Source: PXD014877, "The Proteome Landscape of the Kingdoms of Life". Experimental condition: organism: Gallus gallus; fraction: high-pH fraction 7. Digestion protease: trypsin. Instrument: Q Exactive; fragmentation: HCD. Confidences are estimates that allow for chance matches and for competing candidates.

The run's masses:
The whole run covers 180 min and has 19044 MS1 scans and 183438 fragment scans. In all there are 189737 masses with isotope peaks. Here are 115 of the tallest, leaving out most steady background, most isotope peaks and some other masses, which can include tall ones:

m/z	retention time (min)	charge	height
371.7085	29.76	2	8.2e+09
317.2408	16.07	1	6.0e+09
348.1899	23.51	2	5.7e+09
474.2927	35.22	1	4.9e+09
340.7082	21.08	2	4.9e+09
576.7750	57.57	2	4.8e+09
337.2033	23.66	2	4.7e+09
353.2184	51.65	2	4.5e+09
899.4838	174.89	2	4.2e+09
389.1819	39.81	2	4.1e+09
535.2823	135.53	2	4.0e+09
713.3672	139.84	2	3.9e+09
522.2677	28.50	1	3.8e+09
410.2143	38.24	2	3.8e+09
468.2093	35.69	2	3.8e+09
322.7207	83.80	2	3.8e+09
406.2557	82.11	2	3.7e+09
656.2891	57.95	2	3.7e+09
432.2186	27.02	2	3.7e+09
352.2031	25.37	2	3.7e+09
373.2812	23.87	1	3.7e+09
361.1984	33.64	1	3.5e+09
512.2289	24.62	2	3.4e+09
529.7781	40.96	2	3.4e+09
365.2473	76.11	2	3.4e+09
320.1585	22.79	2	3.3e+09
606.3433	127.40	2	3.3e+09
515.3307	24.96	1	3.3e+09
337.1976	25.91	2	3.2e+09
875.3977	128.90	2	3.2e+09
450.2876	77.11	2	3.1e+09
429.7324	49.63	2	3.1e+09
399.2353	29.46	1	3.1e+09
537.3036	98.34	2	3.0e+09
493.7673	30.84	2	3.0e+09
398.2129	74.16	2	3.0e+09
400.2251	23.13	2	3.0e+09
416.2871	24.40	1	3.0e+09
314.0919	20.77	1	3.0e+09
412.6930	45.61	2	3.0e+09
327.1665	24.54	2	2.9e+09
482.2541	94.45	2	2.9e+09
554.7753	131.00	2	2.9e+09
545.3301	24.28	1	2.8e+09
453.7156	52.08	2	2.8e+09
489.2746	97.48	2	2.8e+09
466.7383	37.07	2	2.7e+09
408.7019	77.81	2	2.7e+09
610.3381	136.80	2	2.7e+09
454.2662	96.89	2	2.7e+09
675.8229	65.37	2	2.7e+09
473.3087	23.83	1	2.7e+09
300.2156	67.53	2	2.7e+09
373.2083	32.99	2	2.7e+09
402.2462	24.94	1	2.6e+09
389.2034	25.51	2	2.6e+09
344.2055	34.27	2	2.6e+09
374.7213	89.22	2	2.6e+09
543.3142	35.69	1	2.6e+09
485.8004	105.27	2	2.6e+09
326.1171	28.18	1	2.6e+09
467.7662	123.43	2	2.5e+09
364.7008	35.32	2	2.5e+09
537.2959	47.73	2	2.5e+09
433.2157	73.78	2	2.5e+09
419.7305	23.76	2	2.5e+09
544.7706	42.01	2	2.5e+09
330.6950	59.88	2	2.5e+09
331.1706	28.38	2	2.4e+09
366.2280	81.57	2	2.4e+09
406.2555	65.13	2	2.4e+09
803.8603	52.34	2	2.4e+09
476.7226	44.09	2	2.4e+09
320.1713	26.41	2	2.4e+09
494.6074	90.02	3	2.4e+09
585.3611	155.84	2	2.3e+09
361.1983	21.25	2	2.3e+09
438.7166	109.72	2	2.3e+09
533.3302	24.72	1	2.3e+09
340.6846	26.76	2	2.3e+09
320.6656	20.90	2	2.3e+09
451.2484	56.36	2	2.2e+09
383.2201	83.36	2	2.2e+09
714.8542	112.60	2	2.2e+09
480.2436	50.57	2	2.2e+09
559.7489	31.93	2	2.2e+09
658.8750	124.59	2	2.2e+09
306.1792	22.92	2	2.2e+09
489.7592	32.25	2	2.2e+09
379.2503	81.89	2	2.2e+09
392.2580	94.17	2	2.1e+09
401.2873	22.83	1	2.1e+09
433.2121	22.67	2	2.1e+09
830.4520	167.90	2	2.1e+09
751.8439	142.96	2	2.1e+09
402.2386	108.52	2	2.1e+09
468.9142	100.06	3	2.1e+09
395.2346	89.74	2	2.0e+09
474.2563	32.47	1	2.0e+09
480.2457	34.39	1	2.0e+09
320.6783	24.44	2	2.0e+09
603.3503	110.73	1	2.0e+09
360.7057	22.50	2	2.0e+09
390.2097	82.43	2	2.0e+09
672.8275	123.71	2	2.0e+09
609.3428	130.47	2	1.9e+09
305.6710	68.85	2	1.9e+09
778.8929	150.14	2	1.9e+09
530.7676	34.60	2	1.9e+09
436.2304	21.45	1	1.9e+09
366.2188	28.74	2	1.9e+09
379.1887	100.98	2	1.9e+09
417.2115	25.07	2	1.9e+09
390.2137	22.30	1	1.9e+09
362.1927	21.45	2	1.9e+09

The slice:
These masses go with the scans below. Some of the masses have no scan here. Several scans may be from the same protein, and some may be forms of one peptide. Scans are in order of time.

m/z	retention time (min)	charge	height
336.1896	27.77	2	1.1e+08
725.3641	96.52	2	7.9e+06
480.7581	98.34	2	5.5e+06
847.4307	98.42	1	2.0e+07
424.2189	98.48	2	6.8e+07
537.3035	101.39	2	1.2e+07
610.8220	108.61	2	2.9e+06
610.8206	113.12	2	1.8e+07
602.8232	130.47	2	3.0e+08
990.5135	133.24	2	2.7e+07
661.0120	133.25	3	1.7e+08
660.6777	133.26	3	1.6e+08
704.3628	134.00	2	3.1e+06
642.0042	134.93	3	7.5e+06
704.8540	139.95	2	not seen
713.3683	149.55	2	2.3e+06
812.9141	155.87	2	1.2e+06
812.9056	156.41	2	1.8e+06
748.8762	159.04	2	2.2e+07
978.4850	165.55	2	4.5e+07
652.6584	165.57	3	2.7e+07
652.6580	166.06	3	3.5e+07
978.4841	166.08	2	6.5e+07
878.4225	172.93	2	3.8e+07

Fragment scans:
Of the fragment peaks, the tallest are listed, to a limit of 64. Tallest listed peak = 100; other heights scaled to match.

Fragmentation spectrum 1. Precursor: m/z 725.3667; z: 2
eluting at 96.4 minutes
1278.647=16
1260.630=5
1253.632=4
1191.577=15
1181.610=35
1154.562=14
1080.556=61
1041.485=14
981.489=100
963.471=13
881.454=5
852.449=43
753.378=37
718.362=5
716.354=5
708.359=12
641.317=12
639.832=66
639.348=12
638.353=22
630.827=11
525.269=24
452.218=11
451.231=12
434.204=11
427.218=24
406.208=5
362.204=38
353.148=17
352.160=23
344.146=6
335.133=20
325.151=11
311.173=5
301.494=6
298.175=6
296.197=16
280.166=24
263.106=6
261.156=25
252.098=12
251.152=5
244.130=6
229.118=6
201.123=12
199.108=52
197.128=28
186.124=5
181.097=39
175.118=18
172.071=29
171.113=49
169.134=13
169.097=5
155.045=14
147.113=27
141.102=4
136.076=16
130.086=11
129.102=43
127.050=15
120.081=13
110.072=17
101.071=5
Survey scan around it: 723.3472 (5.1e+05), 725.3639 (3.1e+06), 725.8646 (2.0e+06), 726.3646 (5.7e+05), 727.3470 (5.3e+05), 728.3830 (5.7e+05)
Interpreted peaks: 147.113 -> y1 +K; 261.156 -> y2 +N; 362.204 -> y3 +T; 525.269 -> y4 +Y; 638.353 -> y5 +L; 753.378 -> y6 +D; 852.449 -> y7 +V; 981.489 -> y8 +E; 1080.556 -> y9 +V; 1181.610 -> y10 +T; 1278.647 -> y11 +P; 639.832 -> y11++; 172.071 -> b2 +GN; 129.102 -> y1-H2O; 130.086 -> y1-NH3; 244.130 -> y2-NH3; 963.471 -> y8-H2O; 630.827 -> y11-H2O++; 155.045 -> b2-NH3; 252.098 -> b3-NH3; 352.160 -> b4-H2O; 353.148 -> b4-NH3; 451.231 -> b5-H2O; 452.218 -> b5-NH3; 716.354 -> precursor-H2O++; 171.113 -> internal PT-CO; 181.097 -> internal PT-H2O; 199.108 -> internal PT; 201.123 -> internal TV; 229.118 -> internal VE; 280.166 -> internal PTV-H2O; 298.175 -> internal PTV; 344.146 -> internal EVD; 427.218 -> internal PTVE; 641.317 -> internal PTVEVD; 136.076 -> imm Y
Possible identities: {"GNPTVEVDLYTNK": "99%"}

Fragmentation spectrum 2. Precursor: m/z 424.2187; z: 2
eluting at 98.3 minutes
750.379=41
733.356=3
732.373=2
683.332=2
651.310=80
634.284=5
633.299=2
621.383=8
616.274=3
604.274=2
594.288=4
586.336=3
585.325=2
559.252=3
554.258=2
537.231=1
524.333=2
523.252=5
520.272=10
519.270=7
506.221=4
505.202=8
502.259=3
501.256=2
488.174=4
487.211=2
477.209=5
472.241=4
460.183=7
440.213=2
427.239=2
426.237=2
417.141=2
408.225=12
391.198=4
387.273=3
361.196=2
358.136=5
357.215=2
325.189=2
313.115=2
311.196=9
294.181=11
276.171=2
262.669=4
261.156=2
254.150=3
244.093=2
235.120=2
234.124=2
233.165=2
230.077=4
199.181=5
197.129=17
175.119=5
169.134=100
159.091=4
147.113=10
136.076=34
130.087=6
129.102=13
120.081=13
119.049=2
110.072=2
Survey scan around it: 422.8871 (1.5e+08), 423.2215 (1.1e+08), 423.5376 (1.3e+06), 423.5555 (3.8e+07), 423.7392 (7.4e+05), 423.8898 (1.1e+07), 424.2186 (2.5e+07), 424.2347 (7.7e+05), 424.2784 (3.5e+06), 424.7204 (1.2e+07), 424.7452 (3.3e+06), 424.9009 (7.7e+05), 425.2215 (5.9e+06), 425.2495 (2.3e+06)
Interpreted peaks: 147.113 -> y1 +K; 294.181 -> y2 +F; 408.225 -> y3 +N; 523.252 -> y4 +D; 594.288 -> y5 +A; 651.310 -> y6 +G; 750.379 -> y7 +V; 197.129 -> b2 +PV; 254.150 -> b3 +G; 325.189 -> b4 +A; 440.213 -> b5 +D; 554.258 -> b6 +N; 129.102 -> y1-H2O; 130.087 -> y1-NH3; 276.171 -> y2-H2O; 391.198 -> y3-NH3; 506.221 -> y4-NH3; 633.299 -> y6-H2O; 634.284 -> y6-NH3; 732.373 -> y7-H2O; 733.356 -> y7-NH3; 537.231 -> b6-NH3; 169.134 -> a2; 230.077 -> internal DN; 244.093 -> internal GAD; 358.136 -> internal GADN; 120.081 -> imm F
Possible identities: {"PVGADNFK": "99%"}

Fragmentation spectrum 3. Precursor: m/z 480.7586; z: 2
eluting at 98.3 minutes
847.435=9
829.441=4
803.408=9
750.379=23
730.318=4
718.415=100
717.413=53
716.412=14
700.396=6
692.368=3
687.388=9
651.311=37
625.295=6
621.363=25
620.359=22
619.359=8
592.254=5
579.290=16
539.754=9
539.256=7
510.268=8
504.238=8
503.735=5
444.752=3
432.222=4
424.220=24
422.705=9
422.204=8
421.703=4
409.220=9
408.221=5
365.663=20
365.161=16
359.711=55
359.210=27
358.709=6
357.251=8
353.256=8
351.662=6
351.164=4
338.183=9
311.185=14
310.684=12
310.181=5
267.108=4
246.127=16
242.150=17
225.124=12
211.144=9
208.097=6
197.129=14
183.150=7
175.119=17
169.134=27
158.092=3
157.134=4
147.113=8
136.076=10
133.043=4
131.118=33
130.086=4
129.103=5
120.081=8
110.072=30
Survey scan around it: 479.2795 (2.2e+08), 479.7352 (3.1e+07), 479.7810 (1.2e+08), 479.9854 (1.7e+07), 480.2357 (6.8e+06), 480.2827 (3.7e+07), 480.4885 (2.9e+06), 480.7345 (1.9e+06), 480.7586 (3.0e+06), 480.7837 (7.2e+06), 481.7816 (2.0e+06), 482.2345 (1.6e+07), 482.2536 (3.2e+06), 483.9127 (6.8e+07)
Relative to scan 2, the neutral mass is about 113.08 Da heavier. The peaks in common include that scan's y1, y3, y6 and y7.
Interpreted peaks: 147.113 -> y1 +K; 408.221 -> y3 +NF; 651.311 -> y6 +GAD; 750.379 -> y7 +V; 847.435 -> y8 +P; 424.220 -> y8++; 211.144 -> b2 +LP; 129.103 -> y1-H2O; 130.086 -> y1-NH3; 183.150 -> a2; 120.081 -> imm F
Possible identities: {"LPVGADNFK": "99%"}

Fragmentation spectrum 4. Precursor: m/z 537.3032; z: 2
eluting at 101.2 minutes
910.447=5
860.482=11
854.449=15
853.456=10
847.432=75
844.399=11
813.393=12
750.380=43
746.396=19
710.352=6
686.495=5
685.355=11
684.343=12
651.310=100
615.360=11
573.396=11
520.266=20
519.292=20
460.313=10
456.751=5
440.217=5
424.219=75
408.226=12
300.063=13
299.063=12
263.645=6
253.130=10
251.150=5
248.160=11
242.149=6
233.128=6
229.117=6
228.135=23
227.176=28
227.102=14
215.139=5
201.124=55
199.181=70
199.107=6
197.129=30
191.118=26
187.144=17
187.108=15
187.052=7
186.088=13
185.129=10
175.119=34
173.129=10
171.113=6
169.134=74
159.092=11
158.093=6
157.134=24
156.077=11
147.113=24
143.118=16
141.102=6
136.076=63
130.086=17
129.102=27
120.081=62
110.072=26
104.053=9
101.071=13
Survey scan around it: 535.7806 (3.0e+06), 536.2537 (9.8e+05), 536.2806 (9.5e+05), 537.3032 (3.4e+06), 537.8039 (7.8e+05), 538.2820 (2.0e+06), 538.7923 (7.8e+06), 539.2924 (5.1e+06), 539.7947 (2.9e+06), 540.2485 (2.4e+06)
Compared with scan 3, the neutral mass is about 113.09 Da heavier. The peaks in common include that scan's y1, y3, y6, y7, y8 and y8++.
Interpreted peaks: 147.113 -> y1 +K; 408.226 -> y3 +NF; 651.310 -> y6 +GAD; 750.380 -> y7 +V; 847.432 -> y8 +P; 424.219 -> y8++; 227.176 -> b2 +IL; 129.102 -> y1-H2O; 130.086 -> y1-NH3; 199.181 -> a2; 228.135 -> internal VGA; 440.217 -> internal PVGAD; 120.081 -> imm F
Possible identities: {"ILPVGADNFK": "99%"}

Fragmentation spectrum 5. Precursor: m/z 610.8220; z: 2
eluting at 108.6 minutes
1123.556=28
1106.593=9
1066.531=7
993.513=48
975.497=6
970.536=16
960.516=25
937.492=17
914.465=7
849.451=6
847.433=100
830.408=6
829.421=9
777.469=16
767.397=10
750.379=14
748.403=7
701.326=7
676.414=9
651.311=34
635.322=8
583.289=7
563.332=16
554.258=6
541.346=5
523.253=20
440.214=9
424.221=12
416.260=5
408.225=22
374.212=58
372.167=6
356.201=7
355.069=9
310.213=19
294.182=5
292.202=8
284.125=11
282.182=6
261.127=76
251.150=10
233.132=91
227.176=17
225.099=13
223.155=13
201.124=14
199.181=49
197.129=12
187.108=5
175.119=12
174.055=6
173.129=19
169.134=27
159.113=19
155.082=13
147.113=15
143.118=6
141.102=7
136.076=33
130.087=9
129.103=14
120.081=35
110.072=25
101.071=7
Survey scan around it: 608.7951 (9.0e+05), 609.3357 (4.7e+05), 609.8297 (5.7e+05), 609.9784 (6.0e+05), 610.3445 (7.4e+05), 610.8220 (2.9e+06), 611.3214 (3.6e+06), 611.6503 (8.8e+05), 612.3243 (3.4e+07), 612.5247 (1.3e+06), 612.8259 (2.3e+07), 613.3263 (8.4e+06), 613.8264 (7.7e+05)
Relative to scan 4, the neutral mass is about 147.04 Da heavier. Shared peaks include that scan's y1, y3, y6, y7, y8 and y8++. Shifted by that mass: scan 4's b2 to 374.212 (b3 here).
Interpreted peaks: 147.113 -> y1 +K; 294.182 -> y2 +F; 408.225 -> y3 +N; 523.253 -> y4 +D; 651.311 -> y6 +GA; 750.379 -> y7 +V; 847.433 -> y8 +P; 424.221 -> y8++; 960.516 -> y9 +L; 261.127 -> b2 +M[+15.9949]I; 374.212 -> b3 +L; 129.103 -> y1-H2O; 130.087 -> y1-NH3; 829.421 -> y8-H2O; 830.408 -> y8-NH3; 197.129 -> b2-CH4SO; 310.213 -> b3-CH4SO; 356.201 -> b3-H2O; 233.132 -> a2; 199.181 -> internal IL-CO; 227.176 -> internal IL; 440.214 -> internal PVGAD; 554.258 -> internal PVGADN; 120.081 -> imm F
Possible identities: {"M[+15.9949]ILPVGADNFK": "99%"}

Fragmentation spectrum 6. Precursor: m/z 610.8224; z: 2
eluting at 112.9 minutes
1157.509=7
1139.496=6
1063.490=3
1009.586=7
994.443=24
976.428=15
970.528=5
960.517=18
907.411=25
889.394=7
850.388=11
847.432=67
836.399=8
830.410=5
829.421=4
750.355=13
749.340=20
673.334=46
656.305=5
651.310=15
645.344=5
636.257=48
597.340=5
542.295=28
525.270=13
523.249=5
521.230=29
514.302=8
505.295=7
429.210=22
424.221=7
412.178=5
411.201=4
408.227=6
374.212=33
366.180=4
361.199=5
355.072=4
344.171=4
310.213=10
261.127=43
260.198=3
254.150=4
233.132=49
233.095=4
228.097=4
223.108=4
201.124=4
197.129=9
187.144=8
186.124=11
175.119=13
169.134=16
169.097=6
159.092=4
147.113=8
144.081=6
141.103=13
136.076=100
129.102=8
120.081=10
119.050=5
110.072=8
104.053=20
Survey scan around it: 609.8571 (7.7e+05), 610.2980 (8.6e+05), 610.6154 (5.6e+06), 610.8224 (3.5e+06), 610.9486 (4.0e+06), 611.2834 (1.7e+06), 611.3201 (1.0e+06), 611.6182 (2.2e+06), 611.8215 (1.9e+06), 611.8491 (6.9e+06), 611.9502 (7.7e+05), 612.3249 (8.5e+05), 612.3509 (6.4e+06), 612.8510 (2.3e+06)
The same precursor as scan 5, but 4 min later. Recurring here: scan 5's b3, y1, y3, y4, y6, y8, y8++ and y9.
Interpreted peaks: 147.113 -> y1 +K; 408.227 -> y3 +NF; 523.249 -> y4 +D; 651.310 -> y6 +GA; 847.432 -> y8 +PV; 424.221 -> y8++; 960.517 -> y9 +L; 261.127 -> b2 +M[+15.9949]I; 374.212 -> b3 +L; 129.102 -> y1-H2O; 829.421 -> y8-H2O; 830.410 -> y8-NH3; 197.129 -> b2-CH4SO; 310.213 -> b3-CH4SO; 233.132 -> a2; 254.150 -> internal PVG; 104.053 -> imm M; 120.081 -> imm F
Possible identities: {"M[+15.9949]ILPVGADNFK": "99%"}

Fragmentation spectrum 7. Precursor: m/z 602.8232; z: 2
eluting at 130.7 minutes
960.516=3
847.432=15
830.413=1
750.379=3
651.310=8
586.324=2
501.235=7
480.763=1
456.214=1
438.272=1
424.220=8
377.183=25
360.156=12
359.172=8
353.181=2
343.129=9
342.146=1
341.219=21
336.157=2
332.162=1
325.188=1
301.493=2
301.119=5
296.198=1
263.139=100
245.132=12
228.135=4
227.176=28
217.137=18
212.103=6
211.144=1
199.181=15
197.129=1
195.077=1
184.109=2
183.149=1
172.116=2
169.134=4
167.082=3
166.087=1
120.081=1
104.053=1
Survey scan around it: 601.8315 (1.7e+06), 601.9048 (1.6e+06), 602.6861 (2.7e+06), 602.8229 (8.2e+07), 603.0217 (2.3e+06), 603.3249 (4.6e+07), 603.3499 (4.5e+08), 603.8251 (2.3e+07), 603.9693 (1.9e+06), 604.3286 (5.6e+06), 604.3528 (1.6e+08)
Compared with scan 5, this peptide measures about 16.00 Da lighter. The peaks in common include that scan's y6, y7, y8, y8++ and y9. Moved by the same mass: scan 5's b2 to 245.132.
Interpreted peaks: 651.310 -> y6; 750.379 -> y7 +V; 847.432 -> y8 +P; 424.220 -> y8++; 960.516 -> y9 +L; 480.763 -> y9++; 245.132 -> b2 +MI; 830.413 -> y8-NH3; 217.137 -> a2; 228.135 -> internal VGA; 325.188 -> internal PVGA; 104.053 -> imm M; 120.081 -> imm F
Possible identities: {"MILPVGADNFK": "85%"}

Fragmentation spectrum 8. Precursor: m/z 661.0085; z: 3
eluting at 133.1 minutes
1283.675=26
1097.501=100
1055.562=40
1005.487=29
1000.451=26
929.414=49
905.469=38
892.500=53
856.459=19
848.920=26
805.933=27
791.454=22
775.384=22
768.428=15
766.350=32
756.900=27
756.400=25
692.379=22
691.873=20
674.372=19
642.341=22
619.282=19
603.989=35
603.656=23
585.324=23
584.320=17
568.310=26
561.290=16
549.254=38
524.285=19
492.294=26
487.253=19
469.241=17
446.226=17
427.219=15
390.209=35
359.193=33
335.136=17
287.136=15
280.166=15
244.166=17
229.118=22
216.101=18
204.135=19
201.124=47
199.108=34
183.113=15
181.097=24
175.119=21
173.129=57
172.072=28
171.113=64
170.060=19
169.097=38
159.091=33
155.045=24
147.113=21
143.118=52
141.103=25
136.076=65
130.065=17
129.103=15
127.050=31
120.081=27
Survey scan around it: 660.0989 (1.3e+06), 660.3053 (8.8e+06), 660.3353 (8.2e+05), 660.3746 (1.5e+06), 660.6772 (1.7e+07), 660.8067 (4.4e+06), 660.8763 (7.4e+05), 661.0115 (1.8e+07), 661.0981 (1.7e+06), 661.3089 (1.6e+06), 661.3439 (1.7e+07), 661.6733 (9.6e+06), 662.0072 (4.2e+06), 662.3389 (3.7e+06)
Interpreted peaks: 175.119 -> y1 +R; 492.294 -> y4 +GLF; 585.324 -> y9++; 692.379 -> y11++ +VD; 756.900 -> y12++ +E; 905.469 -> y15++ +PTV; 603.989 -> y15+++; 172.072 -> b2 +GN; 469.241 -> b5 +PTV; 155.045 -> b2-NH3; 120.081 -> imm F; 136.076 -> imm Y
Possible identities: {"GNPTVEVDLYTNK[+58.0055]GLFR": "35%"}

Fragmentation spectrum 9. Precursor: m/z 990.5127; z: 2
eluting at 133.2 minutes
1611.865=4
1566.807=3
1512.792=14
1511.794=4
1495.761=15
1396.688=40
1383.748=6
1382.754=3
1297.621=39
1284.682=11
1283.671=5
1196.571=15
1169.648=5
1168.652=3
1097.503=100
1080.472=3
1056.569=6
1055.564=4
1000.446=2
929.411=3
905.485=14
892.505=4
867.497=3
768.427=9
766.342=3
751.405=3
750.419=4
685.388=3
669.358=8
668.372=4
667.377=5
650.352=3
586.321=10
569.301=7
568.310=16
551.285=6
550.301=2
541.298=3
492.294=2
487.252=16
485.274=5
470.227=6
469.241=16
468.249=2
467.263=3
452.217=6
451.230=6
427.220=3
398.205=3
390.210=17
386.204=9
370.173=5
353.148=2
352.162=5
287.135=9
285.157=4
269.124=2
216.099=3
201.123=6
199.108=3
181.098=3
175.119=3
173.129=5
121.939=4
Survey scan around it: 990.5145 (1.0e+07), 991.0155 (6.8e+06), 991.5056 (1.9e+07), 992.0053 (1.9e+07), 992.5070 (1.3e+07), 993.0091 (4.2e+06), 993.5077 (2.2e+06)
Interpreted peaks: 175.119 -> y1 +R; 492.294 -> y4 +GLF; 892.505 -> y7 +TNK[+57.0215]; 1055.564 -> y8 +Y; 1168.652 -> y9 +L; 1283.671 -> y10 +D; 1382.754 -> y11 +V; 1511.794 -> y12 +E; 269.124 -> b3 +GNP; 370.173 -> b4 +T; 469.241 -> b5 +V; 352.162 -> b4-H2O; 353.148 -> b4-NH3; 451.230 -> b5-H2O; 452.217 -> b5-NH3; 1056.569 -> y8 M+1
Possible identities: {"GNPTVEVDLYTNK[+57.0215]GLFR": "35%"}

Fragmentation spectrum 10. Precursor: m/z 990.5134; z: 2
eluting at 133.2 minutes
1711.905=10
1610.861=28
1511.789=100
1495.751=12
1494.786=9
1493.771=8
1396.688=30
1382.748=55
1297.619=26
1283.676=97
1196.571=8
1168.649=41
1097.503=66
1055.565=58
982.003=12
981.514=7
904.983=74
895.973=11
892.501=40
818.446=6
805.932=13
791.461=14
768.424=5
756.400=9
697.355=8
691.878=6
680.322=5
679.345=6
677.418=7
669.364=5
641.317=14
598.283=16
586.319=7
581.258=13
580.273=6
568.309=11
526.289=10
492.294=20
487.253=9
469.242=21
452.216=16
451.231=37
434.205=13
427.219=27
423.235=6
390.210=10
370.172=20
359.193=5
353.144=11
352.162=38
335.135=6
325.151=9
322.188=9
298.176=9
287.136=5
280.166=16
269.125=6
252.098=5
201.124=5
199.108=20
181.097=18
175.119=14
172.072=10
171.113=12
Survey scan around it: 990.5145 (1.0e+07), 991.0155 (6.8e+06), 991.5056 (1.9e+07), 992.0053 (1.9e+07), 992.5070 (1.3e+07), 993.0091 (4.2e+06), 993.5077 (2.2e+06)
Against scan 1, the neutral mass is about 530.29 Da heavier. Shared peaks include scan 1's b2. Shifted by that mass: that scan's y1 to 677.418 (y5 here), y2 to 791.461 (y6 here), y3 to 892.501 (y7 here), y4 to 1055.565 (y8 here), y5 to 1168.649 (y9 here).
Interpreted peaks: 175.119 -> y1 +R; 322.188 -> y2 +F; 492.294 -> y4 +GL; 677.418 -> y5 +K[+57.0215]; 791.461 -> y6 +N; 892.501 -> y7 +T; 1055.565 -> y8 +Y; 1168.649 -> y9 +L; 1283.676 -> y10 +D; 1382.748 -> y11 +V; 691.878 -> y11++; 1511.789 -> y12 +E; 756.400 -> y12++; 1610.861 -> y13 +V; 805.932 -> y13++; 1711.905 -> y14 +T; 904.983 -> y15++ +P; 172.072 -> b2 +GN; 269.125 -> b3 +P; 370.172 -> b4 +T; 469.242 -> b5 +V; 598.283 -> b6 +E; 697.355 -> b7 +V; 1493.771 -> y12-H2O; 895.973 -> y15-H2O++; 252.098 -> b3-NH3; 352.162 -> b4-H2O; 353.144 -> b4-NH3; 451.231 -> b5-H2O; 452.216 -> b5-NH3; 580.273 -> b6-H2O; 581.258 -> b6-NH3; 679.345 -> b7-H2O; 680.322 -> b7-NH3; 981.514 -> precursor-H2O++; 982.003 -> precursor-NH3++; 171.113 -> internal GL; 181.097 -> internal PT-H2O; 199.108 -> internal PT; 201.124 -> internal TV; 280.166 -> internal PTV-H2O; 298.176 -> internal PTV; 427.219 -> internal PTVE; 526.289 -> internal PTVEV; 641.317 -> internal PTVEVD; 1494.786 -> y12-H2O M+1
Possible identities: {"GNPTVEVDLYTNK[+57.0215]GLFR": "75%"}

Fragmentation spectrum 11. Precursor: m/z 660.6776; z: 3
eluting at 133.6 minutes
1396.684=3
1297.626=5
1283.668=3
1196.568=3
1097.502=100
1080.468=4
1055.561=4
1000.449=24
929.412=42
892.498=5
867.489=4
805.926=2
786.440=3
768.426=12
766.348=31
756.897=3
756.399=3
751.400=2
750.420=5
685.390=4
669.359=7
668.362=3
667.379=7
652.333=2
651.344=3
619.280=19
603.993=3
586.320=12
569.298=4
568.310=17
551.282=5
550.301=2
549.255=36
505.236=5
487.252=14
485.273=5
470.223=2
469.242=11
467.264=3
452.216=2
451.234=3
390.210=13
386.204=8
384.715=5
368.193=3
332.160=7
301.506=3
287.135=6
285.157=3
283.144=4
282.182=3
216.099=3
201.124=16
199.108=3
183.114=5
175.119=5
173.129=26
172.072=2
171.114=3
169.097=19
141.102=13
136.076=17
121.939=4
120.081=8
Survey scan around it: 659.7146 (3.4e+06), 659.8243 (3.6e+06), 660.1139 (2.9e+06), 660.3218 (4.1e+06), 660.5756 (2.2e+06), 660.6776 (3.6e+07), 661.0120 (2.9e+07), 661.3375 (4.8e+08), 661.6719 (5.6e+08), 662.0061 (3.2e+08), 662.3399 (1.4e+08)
Interpreted peaks: 175.119 -> y1 +R; 892.498 -> y7; 1055.561 -> y8 +Y; 1283.668 -> y10 +DL; 756.399 -> y12++ +EV; 805.926 -> y13++ +V; 172.072 -> b2 +GN; 469.242 -> b5 +PTV; 451.234 -> b5-H2O; 452.216 -> b5-NH3; 120.081 -> imm F; 136.076 -> imm Y; 756.897 -> y12++ M+1
Possible identities: {"GNPTVEVDLYTNK[+57.0215]GLFR": "35%"}

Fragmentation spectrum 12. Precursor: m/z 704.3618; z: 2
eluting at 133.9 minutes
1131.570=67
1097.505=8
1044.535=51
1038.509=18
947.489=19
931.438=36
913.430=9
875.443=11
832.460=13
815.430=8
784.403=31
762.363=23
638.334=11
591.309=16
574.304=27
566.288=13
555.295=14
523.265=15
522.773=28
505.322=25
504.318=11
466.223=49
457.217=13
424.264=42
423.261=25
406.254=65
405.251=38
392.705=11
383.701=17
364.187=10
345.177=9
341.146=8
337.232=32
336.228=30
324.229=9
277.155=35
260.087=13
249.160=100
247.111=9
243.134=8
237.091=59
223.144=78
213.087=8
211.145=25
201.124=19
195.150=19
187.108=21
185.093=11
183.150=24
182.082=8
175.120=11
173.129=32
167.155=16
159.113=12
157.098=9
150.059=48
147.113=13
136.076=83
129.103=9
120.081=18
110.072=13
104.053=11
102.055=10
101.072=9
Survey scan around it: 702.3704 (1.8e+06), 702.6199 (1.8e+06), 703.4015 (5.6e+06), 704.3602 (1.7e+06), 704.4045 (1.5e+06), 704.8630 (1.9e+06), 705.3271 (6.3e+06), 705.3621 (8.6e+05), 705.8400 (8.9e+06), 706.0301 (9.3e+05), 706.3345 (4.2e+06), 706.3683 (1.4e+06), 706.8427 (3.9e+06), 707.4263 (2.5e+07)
Interpreted peaks: 147.113 -> y1 +K; 423.261 -> y3 +LY; 591.309 -> y5 +AD[-18.0106]; 832.460 -> y7 +QL; 947.489 -> y8 +D; 1044.535 -> y9 +P; 522.773 -> y9++; 1131.570 -> y10 +S; 566.288 -> y10++; 277.155 -> b2 +YI; 364.187 -> b3 +S; 129.103 -> y1-H2O; 405.251 -> y3-H2O; 815.430 -> y7-NH3; 249.160 -> a2; 341.146 -> internal PDQ; 101.072 -> imm Q; 136.076 -> imm Y
Possible identities: {"YISPDQLAD[-18.0106]LYK": "85%"}

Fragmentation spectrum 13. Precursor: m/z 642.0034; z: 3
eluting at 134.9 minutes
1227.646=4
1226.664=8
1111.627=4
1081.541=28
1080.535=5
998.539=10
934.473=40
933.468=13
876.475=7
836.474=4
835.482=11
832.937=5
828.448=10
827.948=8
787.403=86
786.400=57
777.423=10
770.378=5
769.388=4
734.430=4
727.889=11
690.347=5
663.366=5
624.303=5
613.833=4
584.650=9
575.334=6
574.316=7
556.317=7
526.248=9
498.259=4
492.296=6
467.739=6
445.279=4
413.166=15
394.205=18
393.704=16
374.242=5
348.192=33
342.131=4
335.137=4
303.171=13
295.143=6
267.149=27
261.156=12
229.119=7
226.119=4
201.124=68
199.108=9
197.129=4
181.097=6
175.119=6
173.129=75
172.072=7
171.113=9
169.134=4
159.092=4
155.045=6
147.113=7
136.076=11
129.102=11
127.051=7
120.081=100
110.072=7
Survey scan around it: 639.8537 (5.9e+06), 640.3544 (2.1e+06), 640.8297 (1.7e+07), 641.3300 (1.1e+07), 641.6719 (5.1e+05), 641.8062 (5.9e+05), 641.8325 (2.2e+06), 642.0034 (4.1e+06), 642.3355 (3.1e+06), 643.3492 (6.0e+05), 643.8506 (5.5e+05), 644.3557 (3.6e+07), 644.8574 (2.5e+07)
Interpreted peaks: 175.119 -> y1 +R; 492.296 -> y4 +GLF; 734.430 -> y6 +NK; 835.482 -> y7 +T; 998.539 -> y8 +Y; 1111.627 -> y9 +L; 556.317 -> y9++; 1226.664 -> y10 +D; 613.833 -> y10++; 663.366 -> y11++ +V; 727.889 -> y12++ +E; 777.423 -> y13++ +V; 827.948 -> y14++ +T; 876.475 -> y15++ +P; 584.650 -> y15+++; 172.072 -> b2 +GN; 155.045 -> b2-NH3; 120.081 -> imm F; 136.076 -> imm Y; 828.448 -> y14++ M+1
Possible identities: {"GNPTVEVDLYTNKGLFR picked at isotope +1": "99%"}

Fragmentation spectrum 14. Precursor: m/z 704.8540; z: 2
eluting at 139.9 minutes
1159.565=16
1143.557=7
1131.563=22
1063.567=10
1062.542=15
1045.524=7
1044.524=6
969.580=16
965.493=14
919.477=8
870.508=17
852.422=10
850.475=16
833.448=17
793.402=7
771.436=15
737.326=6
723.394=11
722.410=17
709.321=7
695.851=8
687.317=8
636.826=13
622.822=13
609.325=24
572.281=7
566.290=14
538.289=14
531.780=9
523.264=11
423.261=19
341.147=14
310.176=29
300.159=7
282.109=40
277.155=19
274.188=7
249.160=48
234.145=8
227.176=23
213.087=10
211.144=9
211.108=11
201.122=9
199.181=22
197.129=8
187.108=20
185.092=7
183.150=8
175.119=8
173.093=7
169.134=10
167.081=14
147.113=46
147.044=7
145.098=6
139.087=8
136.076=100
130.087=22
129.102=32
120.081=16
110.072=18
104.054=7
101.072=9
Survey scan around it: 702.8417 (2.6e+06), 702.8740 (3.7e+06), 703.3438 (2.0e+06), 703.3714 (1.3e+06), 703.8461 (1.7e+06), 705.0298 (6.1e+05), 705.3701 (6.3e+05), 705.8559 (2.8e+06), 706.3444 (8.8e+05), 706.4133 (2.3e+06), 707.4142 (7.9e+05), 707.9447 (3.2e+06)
Interpreted peaks: no ion series assigned
Possible identities: unknown

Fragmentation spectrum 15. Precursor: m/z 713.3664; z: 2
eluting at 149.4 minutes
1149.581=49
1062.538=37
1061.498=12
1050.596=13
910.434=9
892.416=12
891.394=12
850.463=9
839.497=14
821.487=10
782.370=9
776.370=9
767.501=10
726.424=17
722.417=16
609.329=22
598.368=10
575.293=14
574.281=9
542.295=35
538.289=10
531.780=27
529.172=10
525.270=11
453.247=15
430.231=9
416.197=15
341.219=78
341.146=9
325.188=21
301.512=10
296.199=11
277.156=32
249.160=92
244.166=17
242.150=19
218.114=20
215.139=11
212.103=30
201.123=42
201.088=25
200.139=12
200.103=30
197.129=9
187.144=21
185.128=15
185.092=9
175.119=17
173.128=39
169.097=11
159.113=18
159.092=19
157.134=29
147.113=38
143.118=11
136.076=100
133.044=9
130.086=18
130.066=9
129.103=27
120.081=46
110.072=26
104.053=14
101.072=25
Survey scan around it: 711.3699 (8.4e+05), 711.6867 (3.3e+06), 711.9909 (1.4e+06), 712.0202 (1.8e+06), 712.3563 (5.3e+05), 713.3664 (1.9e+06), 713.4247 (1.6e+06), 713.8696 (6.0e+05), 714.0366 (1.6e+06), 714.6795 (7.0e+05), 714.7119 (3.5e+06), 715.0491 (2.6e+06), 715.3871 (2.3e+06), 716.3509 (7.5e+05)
Compared with scan 12, the neutral mass is about 18.01 Da heavier. Recurring here: that scan's b2 and y1. Moved by the same mass, divided by the ion's charge: that scan's y5 to 609.329, y7 to 850.463, y9 to 1062.538, y9++ to 531.780, y10 to 1149.581.
Interpreted peaks: 147.113 -> y1 +K; 538.289 -> y4 +DLY; 609.329 -> y5 +A; 722.417 -> y6 +L; 850.463 -> y7 +Q; 1062.538 -> y9 +PD; 531.780 -> y9++; 1149.581 -> y10 +S; 575.293 -> y10++; 277.156 -> b2 +YI; 129.103 -> y1-H2O; 130.086 -> y1-NH3; 249.160 -> a2; 341.146 -> internal PDQ; 525.270 -> internal PDQLA; 101.072 -> imm Q; 136.076 -> imm Y
Possible identities: {"YISPDQLADLYK": "99%"}

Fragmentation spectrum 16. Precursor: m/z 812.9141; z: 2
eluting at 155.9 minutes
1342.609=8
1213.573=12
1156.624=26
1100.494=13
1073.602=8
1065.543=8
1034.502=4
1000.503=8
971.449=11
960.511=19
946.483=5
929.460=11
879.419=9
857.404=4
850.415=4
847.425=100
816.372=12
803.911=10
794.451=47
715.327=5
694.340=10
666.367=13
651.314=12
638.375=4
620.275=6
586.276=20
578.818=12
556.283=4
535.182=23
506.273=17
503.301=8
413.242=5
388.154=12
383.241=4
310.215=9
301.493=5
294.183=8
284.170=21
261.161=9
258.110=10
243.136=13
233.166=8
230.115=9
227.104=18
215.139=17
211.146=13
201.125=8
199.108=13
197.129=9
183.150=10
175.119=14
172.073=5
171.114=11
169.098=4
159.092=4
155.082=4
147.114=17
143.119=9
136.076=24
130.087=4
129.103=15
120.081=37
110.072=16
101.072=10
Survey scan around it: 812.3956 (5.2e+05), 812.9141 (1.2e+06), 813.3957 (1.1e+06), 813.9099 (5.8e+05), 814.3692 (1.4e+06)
Compared with scan 6, the neutral mass is about 404.18 Da heavier. Recurring here: scan 6's y1, y6 and y9.
Interpreted peaks: 147.114 -> y1 +K; 294.183 -> y2 +F; 651.314 -> y6; 960.511 -> y9 +LPV; 1073.602 -> y10 +I; 258.110 -> b2 +QE; 129.103 -> y1-H2O; 130.087 -> y1-NH3; 388.154 -> b3-NH3; 535.182 -> b4-NH3; 101.072 -> a1; 230.115 -> a2; 803.911 -> precursor-H2O++; 310.215 -> internal LPV; 120.081 -> imm F
Possible identities: {"QEFM[+15.9949]ILPVGADNFK": "90%"}

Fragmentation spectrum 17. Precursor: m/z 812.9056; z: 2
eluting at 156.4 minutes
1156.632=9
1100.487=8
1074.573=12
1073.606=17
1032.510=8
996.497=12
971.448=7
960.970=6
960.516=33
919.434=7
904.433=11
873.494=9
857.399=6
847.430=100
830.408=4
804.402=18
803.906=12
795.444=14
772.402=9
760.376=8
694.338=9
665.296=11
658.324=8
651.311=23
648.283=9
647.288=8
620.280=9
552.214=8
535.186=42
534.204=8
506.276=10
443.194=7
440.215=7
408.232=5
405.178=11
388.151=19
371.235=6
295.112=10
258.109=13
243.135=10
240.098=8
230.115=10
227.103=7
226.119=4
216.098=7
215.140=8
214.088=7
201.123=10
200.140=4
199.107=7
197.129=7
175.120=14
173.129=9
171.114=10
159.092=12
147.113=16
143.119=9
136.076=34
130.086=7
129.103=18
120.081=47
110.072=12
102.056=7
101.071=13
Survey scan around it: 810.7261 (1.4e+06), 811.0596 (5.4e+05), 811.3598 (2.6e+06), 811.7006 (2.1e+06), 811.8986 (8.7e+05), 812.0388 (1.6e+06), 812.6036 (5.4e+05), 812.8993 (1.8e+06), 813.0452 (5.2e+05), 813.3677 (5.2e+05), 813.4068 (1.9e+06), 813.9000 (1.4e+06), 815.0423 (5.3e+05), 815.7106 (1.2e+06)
Same precursor as scan 16. The peaks in common include that scan's b2, y1, y6, y9 and y10.
Interpreted peaks: 147.113 -> y1 +K; 651.311 -> y6; 847.430 -> y8 +PV; 960.516 -> y9 +L; 1073.606 -> y10 +I; 258.109 -> b2 +QE; 405.178 -> b3 +F; 552.214 -> b4 +M[+15.9949]; 665.296 -> b5 +I; 129.103 -> y1-H2O; 130.086 -> y1-NH3; 830.408 -> y8-NH3; 1156.632 -> y11-CH4SO; 240.098 -> b2-H2O; 388.151 -> b3-NH3; 534.204 -> b4-H2O; 535.186 -> b4-NH3; 647.288 -> b5-H2O; 760.376 -> b6-H2O; 101.071 -> a1; 230.115 -> a2; 803.906 -> precursor-H2O++; 804.402 -> precursor-NH3++; 197.129 -> internal PV; 295.112 -> internal FM[+15.9949]; 440.215 -> internal PVGAD; 102.056 -> imm E; 120.081 -> imm F
Possible identities: {"QEFM[+15.9949]ILPVGADNFK": "99%"}

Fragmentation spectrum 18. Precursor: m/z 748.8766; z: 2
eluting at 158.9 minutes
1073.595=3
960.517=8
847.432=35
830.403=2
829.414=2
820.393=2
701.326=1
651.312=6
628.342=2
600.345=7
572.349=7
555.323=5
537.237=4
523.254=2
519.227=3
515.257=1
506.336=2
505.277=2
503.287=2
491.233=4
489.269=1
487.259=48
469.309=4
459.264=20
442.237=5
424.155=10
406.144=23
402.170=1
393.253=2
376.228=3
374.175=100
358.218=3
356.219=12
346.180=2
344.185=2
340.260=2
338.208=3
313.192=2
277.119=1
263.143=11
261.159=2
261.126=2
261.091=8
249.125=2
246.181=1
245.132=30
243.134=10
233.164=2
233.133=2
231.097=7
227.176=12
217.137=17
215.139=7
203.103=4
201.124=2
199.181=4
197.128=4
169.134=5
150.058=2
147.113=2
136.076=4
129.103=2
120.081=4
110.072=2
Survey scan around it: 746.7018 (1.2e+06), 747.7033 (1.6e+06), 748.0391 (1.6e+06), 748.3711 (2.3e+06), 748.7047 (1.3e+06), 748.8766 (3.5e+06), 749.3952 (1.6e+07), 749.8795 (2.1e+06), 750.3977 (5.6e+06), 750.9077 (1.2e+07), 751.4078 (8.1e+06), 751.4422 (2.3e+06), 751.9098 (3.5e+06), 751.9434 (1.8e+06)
Compared with scan 17, this peptide measures about 128.06 Da lighter. The peaks in common include scan 17's y1, y6, y8, y9 and y10. Shifted by that mass: that scan's b3 to 277.119 (b2 here), b4 to 424.155 (b3 here), b5 to 537.237 (b4 here).
Interpreted peaks: 147.113 -> y1 +K; 523.254 -> y4 +DNF; 651.312 -> y6 +GA; 847.432 -> y8 +PV; 960.517 -> y9 +L; 1073.595 -> y10 +I; 277.119 -> b2 +EF; 424.155 -> b3 +M[+15.9949]; 537.237 -> b4 +I; 129.103 -> y1-H2O; 830.403 -> y8-NH3; 406.144 -> b3-H2O; 519.227 -> b4-H2O; 249.125 -> a2; 120.081 -> imm F
Possible identities: {"EFM[+15.9949]ILPVGADNFK": "99%"}

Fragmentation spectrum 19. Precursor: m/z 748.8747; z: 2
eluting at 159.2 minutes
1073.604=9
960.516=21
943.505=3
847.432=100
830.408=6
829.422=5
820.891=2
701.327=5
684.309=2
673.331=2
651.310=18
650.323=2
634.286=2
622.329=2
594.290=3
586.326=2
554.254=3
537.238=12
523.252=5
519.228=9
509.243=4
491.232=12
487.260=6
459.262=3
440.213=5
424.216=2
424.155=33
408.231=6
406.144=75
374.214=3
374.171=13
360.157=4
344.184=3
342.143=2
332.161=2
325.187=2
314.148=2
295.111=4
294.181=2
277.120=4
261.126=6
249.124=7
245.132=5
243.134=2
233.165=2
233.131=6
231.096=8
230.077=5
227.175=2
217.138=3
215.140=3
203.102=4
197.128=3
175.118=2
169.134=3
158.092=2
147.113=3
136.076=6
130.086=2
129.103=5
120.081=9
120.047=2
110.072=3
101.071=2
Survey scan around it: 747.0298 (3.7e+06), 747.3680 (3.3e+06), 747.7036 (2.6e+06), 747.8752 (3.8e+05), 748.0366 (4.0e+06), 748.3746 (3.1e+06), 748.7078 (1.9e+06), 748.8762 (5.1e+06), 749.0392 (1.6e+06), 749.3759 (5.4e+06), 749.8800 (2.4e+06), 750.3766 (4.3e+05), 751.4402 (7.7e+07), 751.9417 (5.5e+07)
Same precursor as scan 18 and at about the same time. Recurring here: scan 18's b3, b4, y1, y4, y6, y8, y9 and y10.
Interpreted peaks: 147.113 -> y1 +K; 294.181 -> y2 +F; 523.252 -> y4 +DN; 594.290 -> y5 +A; 651.310 -> y6 +G; 847.432 -> y8 +PV; 424.216 -> y8++; 960.516 -> y9 +L; 1073.604 -> y10 +I; 277.120 -> b2 +EF; 424.155 -> b3 +M[+15.9949]; 537.238 -> b4 +I; 650.323 -> b5 +L; 129.103 -> y1-H2O; 130.086 -> y1-NH3; 634.286 -> y6-NH3; 829.422 -> y8-H2O; 830.408 -> y8-NH3; 360.157 -> b3-CH4SO; 406.144 -> b3-H2O; 519.228 -> b4-H2O; 586.326 -> b5-CH4SO; 249.124 -> a2; 509.243 -> a4; 622.329 -> a5; 169.134 -> internal PV-CO; 197.128 -> internal PV; 227.175 -> internal IL; 230.077 -> internal DN; 233.131 -> internal M[+15.9949]I-CO; 261.126 -> internal M[+15.9949]I; 295.111 -> internal FM[+15.9949]; 325.187 -> internal PVGA; 374.214 -> internal M[+15.9949]IL; 440.213 -> internal PVGAD; 554.254 -> internal PVGADN; 120.081 -> imm F
Possible identities: {"EFM[+15.9949]ILPVGADNFK": "99%"}

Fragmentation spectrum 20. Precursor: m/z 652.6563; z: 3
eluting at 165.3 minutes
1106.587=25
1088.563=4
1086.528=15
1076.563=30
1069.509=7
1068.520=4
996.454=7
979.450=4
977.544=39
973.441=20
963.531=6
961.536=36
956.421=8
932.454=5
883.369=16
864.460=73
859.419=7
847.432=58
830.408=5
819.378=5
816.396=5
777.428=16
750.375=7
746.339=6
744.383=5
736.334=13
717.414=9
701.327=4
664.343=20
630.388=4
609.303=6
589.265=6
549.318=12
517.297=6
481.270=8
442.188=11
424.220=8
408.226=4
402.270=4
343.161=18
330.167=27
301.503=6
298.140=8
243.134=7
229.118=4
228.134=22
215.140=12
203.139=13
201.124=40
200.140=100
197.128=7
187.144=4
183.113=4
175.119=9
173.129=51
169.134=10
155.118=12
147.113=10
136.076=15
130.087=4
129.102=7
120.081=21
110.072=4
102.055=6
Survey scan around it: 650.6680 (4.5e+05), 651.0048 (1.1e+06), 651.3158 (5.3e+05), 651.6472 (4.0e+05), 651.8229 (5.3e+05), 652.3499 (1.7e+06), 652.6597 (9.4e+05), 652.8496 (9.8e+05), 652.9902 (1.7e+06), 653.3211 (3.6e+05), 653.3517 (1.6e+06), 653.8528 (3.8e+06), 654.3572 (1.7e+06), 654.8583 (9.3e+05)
Against scan 17, this peptide measures about 331.15 Da heavier. The peaks in common include scan 17's y1 and y8. Moved by the same mass: that scan's b2 to 589.265 (b5 here), b3 to 736.334 (b6 here), b4 to 883.369 (b7 here), b5 to 996.454 (b8 here).
Interpreted peaks: 147.113 -> y1 +K; 408.226 -> y3 +NF; 750.375 -> y7; 847.432 -> y8 +P; 424.220 -> y8++; 589.265 -> b5; 736.334 -> b6 +F; 883.369 -> b7 +M[+15.9949]; 996.454 -> b8 +I; 129.102 -> y1-H2O; 130.087 -> y1-NH3; 830.408 -> y8-NH3; 932.454 -> b8-CH4SO; 102.055 -> imm E; 120.081 -> imm F
Possible identities: {"LAM[+15.9949]QEFM[+15.9949]ILPVGADNFK": "99%"}

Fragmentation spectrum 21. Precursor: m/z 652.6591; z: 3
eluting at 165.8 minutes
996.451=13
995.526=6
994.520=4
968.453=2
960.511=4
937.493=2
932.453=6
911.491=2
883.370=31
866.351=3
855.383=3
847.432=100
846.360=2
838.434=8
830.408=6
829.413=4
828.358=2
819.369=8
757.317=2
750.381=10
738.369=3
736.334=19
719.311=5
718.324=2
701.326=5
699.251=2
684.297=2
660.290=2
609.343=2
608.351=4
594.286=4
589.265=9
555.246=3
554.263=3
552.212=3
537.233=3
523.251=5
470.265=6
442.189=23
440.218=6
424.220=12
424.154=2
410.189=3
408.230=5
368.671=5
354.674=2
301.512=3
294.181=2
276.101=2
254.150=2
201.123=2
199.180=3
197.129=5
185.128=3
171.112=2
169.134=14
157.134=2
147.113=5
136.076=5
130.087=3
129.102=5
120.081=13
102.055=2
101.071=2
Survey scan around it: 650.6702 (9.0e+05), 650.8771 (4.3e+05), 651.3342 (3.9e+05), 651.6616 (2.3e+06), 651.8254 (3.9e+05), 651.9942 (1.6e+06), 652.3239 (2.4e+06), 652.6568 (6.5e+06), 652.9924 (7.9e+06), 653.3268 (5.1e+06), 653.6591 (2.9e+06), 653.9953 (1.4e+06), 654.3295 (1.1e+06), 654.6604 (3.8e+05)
Same precursor as scan 20. Recurring here: that scan's b6, b7, b8, y1, y3, y7, y8 and y8++.
Interpreted peaks: 147.113 -> y1 +K; 294.181 -> y2 +F; 408.230 -> y3 +N; 523.251 -> y4 +D; 594.286 -> y5 +A; 750.381 -> y7 +VG; 847.432 -> y8 +P; 424.220 -> y8++; 960.511 -> y9 +L; 185.128 -> b2 +LA; 589.265 -> b5 +M[+15.9949]QE; 736.334 -> b6 +F; 883.370 -> b7 +M[+15.9949]; 996.451 -> b8 +I; 129.102 -> y1-H2O; 130.087 -> y1-NH3; 829.413 -> y8-H2O; 830.408 -> y8-NH3; 718.324 -> b6-H2O; 719.311 -> b6-NH3; 819.369 -> b7-CH4SO; 866.351 -> b7-NH3; 932.453 -> b8-CH4SO; 157.134 -> a2; 968.453 -> a8; 169.134 -> internal PV-CO; 197.129 -> internal PV; 254.150 -> internal PVG; 276.101 -> internal M[+15.9949]Q; 424.154 -> internal EFM[+15.9949]; 440.218 -> internal PVGAD; 552.212 -> internal M[+15.9949]QEF; 101.071 -> imm Q; 102.055 -> imm E; 120.081 -> imm F
Possible identities: {"LAM[+15.9949]QEFM[+15.9949]ILPVGADNFK": "99%"}

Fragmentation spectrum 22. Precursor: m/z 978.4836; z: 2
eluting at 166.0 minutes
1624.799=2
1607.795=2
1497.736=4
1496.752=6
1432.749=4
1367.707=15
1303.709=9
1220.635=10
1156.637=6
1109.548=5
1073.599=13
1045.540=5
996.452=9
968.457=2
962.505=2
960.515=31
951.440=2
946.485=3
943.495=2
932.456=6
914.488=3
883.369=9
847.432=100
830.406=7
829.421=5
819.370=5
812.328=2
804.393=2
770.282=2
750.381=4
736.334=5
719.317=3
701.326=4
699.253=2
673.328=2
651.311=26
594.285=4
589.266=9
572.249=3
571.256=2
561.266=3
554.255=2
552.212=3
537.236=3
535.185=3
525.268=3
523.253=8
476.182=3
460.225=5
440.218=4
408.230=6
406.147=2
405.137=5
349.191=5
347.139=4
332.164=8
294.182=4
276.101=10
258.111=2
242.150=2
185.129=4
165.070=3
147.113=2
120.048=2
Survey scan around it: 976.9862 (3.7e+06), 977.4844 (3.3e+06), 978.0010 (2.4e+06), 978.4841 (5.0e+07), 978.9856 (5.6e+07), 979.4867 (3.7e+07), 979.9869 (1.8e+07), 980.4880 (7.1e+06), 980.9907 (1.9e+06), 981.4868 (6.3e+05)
Same neutral mass as scan 21, in a different charge state and at about the same time. Shared peaks include scan 21's y1, y2, y3, y4, y5, y7, y8 and y9.
Interpreted peaks: 147.113 -> y1 +K; 294.182 -> y2 +F; 408.230 -> y3 +N; 523.253 -> y4 +D; 594.285 -> y5 +A; 651.311 -> y6 +G; 750.381 -> y7 +V; 847.432 -> y8 +P; 960.515 -> y9 +L; 1073.599 -> y10 +I; 1220.635 -> y11 +M[+15.9949]; 1367.707 -> y12 +F; 1496.752 -> y13 +E; 1624.799 -> y14 +Q; 185.129 -> b2 +LA; 332.164 -> b3 +M[+15.9949]; 460.225 -> b4 +Q; 589.266 -> b5 +E; 736.334 -> b6 +F; 883.369 -> b7 +M[+15.9949]; 996.452 -> b8 +I; 1109.548 -> b9 +L; 829.421 -> y8-H2O; 830.406 -> y8-NH3; 943.495 -> y9-NH3; 1156.637 -> y11-CH4SO; 1303.709 -> y12-CH4SO; 1432.749 -> y13-CH4SO; 1607.795 -> y14-NH3; 804.393 -> y14-NH3++; 525.268 -> b5-CH4SO; 571.256 -> b5-H2O; 819.370 -> b7-CH4SO; 932.456 -> b8-CH4SO; 1045.540 -> b9-CH4SO; 968.457 -> a8; 946.485 -> precursor-CH4SO++; 258.111 -> internal QE; 276.101 -> internal M[+15.9949]Q; 347.139 -> internal AM[+15.9949]Q; 440.218 -> internal PVGAD; 476.182 -> internal AM[+15.9949]QE; 537.236 -> internal EFM[+15.9949]I; 552.212 -> internal M[+15.9949]QEF; 554.255 -> internal PVGADN
Possible identities: {"LAM[+15.9949]QEFM[+15.9949]ILPVGADNFK": "99%"}

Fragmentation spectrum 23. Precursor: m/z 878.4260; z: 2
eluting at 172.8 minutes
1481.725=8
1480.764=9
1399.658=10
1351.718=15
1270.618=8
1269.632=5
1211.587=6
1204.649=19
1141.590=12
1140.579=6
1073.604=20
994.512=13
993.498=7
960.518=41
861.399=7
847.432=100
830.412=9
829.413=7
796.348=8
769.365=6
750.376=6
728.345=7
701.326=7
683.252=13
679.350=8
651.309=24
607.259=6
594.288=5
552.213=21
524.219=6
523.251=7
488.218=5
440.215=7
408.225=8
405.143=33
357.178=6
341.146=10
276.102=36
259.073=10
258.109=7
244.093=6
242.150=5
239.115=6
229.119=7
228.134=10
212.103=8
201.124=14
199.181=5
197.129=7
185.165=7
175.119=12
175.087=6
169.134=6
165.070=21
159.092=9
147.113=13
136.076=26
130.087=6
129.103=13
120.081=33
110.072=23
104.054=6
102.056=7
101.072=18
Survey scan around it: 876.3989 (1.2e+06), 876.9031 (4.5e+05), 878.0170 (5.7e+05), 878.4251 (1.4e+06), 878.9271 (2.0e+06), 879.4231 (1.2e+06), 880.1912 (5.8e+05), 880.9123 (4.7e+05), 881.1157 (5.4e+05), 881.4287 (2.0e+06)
Against scan 16, the neutral mass is about 131.02 Da heavier. Shared peaks include scan 16's y1, y6, y9 and y10.
Interpreted peaks: 147.113 -> y1 +K; 408.225 -> y3 +NF; 523.251 -> y4 +D; 594.288 -> y5 +A; 651.309 -> y6 +G; 750.376 -> y7 +V; 847.432 -> y8 +P; 960.518 -> y9 +L; 1073.604 -> y10 +I; 1204.649 -> y11 +M; 1351.718 -> y12 +F; 1480.764 -> y13 +E; 276.102 -> b2 +M[+15.9949]Q; 405.143 -> b3 +E; 552.213 -> b4 +F; 683.252 -> b5 +M; 796.348 -> b6 +I; 129.103 -> y1-H2O; 130.087 -> y1-NH3; 829.413 -> y8-H2O; 830.412 -> y8-NH3; 212.103 -> b2-CH4SO; 259.073 -> b2-NH3; 341.146 -> b3-CH4SO; 488.218 -> b4-CH4SO; 524.219 -> a4; 169.134 -> internal PV-CO; 197.129 -> internal PV; 228.134 -> internal VGA; 244.093 -> internal GAD; 258.109 -> internal QE; 440.215 -> internal PVGAD; 101.072 -> imm Q; 102.056 -> imm E; 104.054 -> imm M; 120.081 -> imm F
Possible identities: {"M[+15.9949]QEFMILPVGADNFK": "99%"}

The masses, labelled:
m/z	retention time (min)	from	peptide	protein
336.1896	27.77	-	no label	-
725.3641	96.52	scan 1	GNPTVEVDLYTNK	ENO1
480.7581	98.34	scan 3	LPVGADNFK	a variant or close relative of ENO1
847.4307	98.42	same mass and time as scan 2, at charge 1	PVGADNFK	a variant or close relative of ENO1
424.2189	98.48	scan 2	PVGADNFK	a variant or close relative of ENO1
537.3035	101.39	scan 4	ILPVGADNFK	a variant or close relative of ENO1
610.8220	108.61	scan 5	M[+15.9949]ILPVGADNFK	a variant or close relative of ENO1
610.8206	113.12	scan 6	M[+15.9949]ILPVGADNFK	a variant or close relative of ENO1
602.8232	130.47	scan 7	MILPVGADNFK	a variant or close relative of ENO1
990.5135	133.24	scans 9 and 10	GNPTVEVDLYTNK[+57.0215]GLFR (uncertain)	ENO1, if the peptide is right
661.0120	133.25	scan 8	GNPTVEVDLYTNK[+58.0055]GLFR (only a guess)	ENO1, if the peptide is right
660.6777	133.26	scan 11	GNPTVEVDLYTNK[+57.0215]GLFR (only a guess)	ENO1, if the peptide is right
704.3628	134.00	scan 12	YISPDQLAD[-18.0106]LYK	a variant or close relative of ENO1
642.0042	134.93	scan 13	GNPTVEVDLYTNKGLFR picked at isotope +1	ENO1
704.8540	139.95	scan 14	no label	-
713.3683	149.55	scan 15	YISPDQLADLYK	a variant or close relative of ENO1
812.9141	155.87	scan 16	QEFM[+15.9949]ILPVGADNFK	a variant or close relative of ENO1
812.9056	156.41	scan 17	QEFM[+15.9949]ILPVGADNFK	a variant or close relative of ENO1
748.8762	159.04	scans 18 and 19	EFM[+15.9949]ILPVGADNFK	a variant or close relative of ENO1
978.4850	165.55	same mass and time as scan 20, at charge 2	LAM[+15.9949]QEFM[+15.9949]ILPVGADNFK	a variant or close relative of ENO1
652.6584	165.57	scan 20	LAM[+15.9949]QEFM[+15.9949]ILPVGADNFK	a variant or close relative of ENO1
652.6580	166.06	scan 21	LAM[+15.9949]QEFM[+15.9949]ILPVGADNFK	a variant or close relative of ENO1
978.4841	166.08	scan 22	LAM[+15.9949]QEFM[+15.9949]ILPVGADNFK	a variant or close relative of ENO1
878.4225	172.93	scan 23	M[+15.9949]QEFMILPVGADNFK	a variant or close relative of ENO1

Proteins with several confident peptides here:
- Scans 1, 2, 3, 4, 5, 6, 7, 12, 13, 15, 16, 17, 18, 19, 20, 21, 22 and 23: 11 peptides of Alpha-enolase (ENO1, P51913) or of its close relatives. Scans 8, 9, 10 and 11 may belong here too.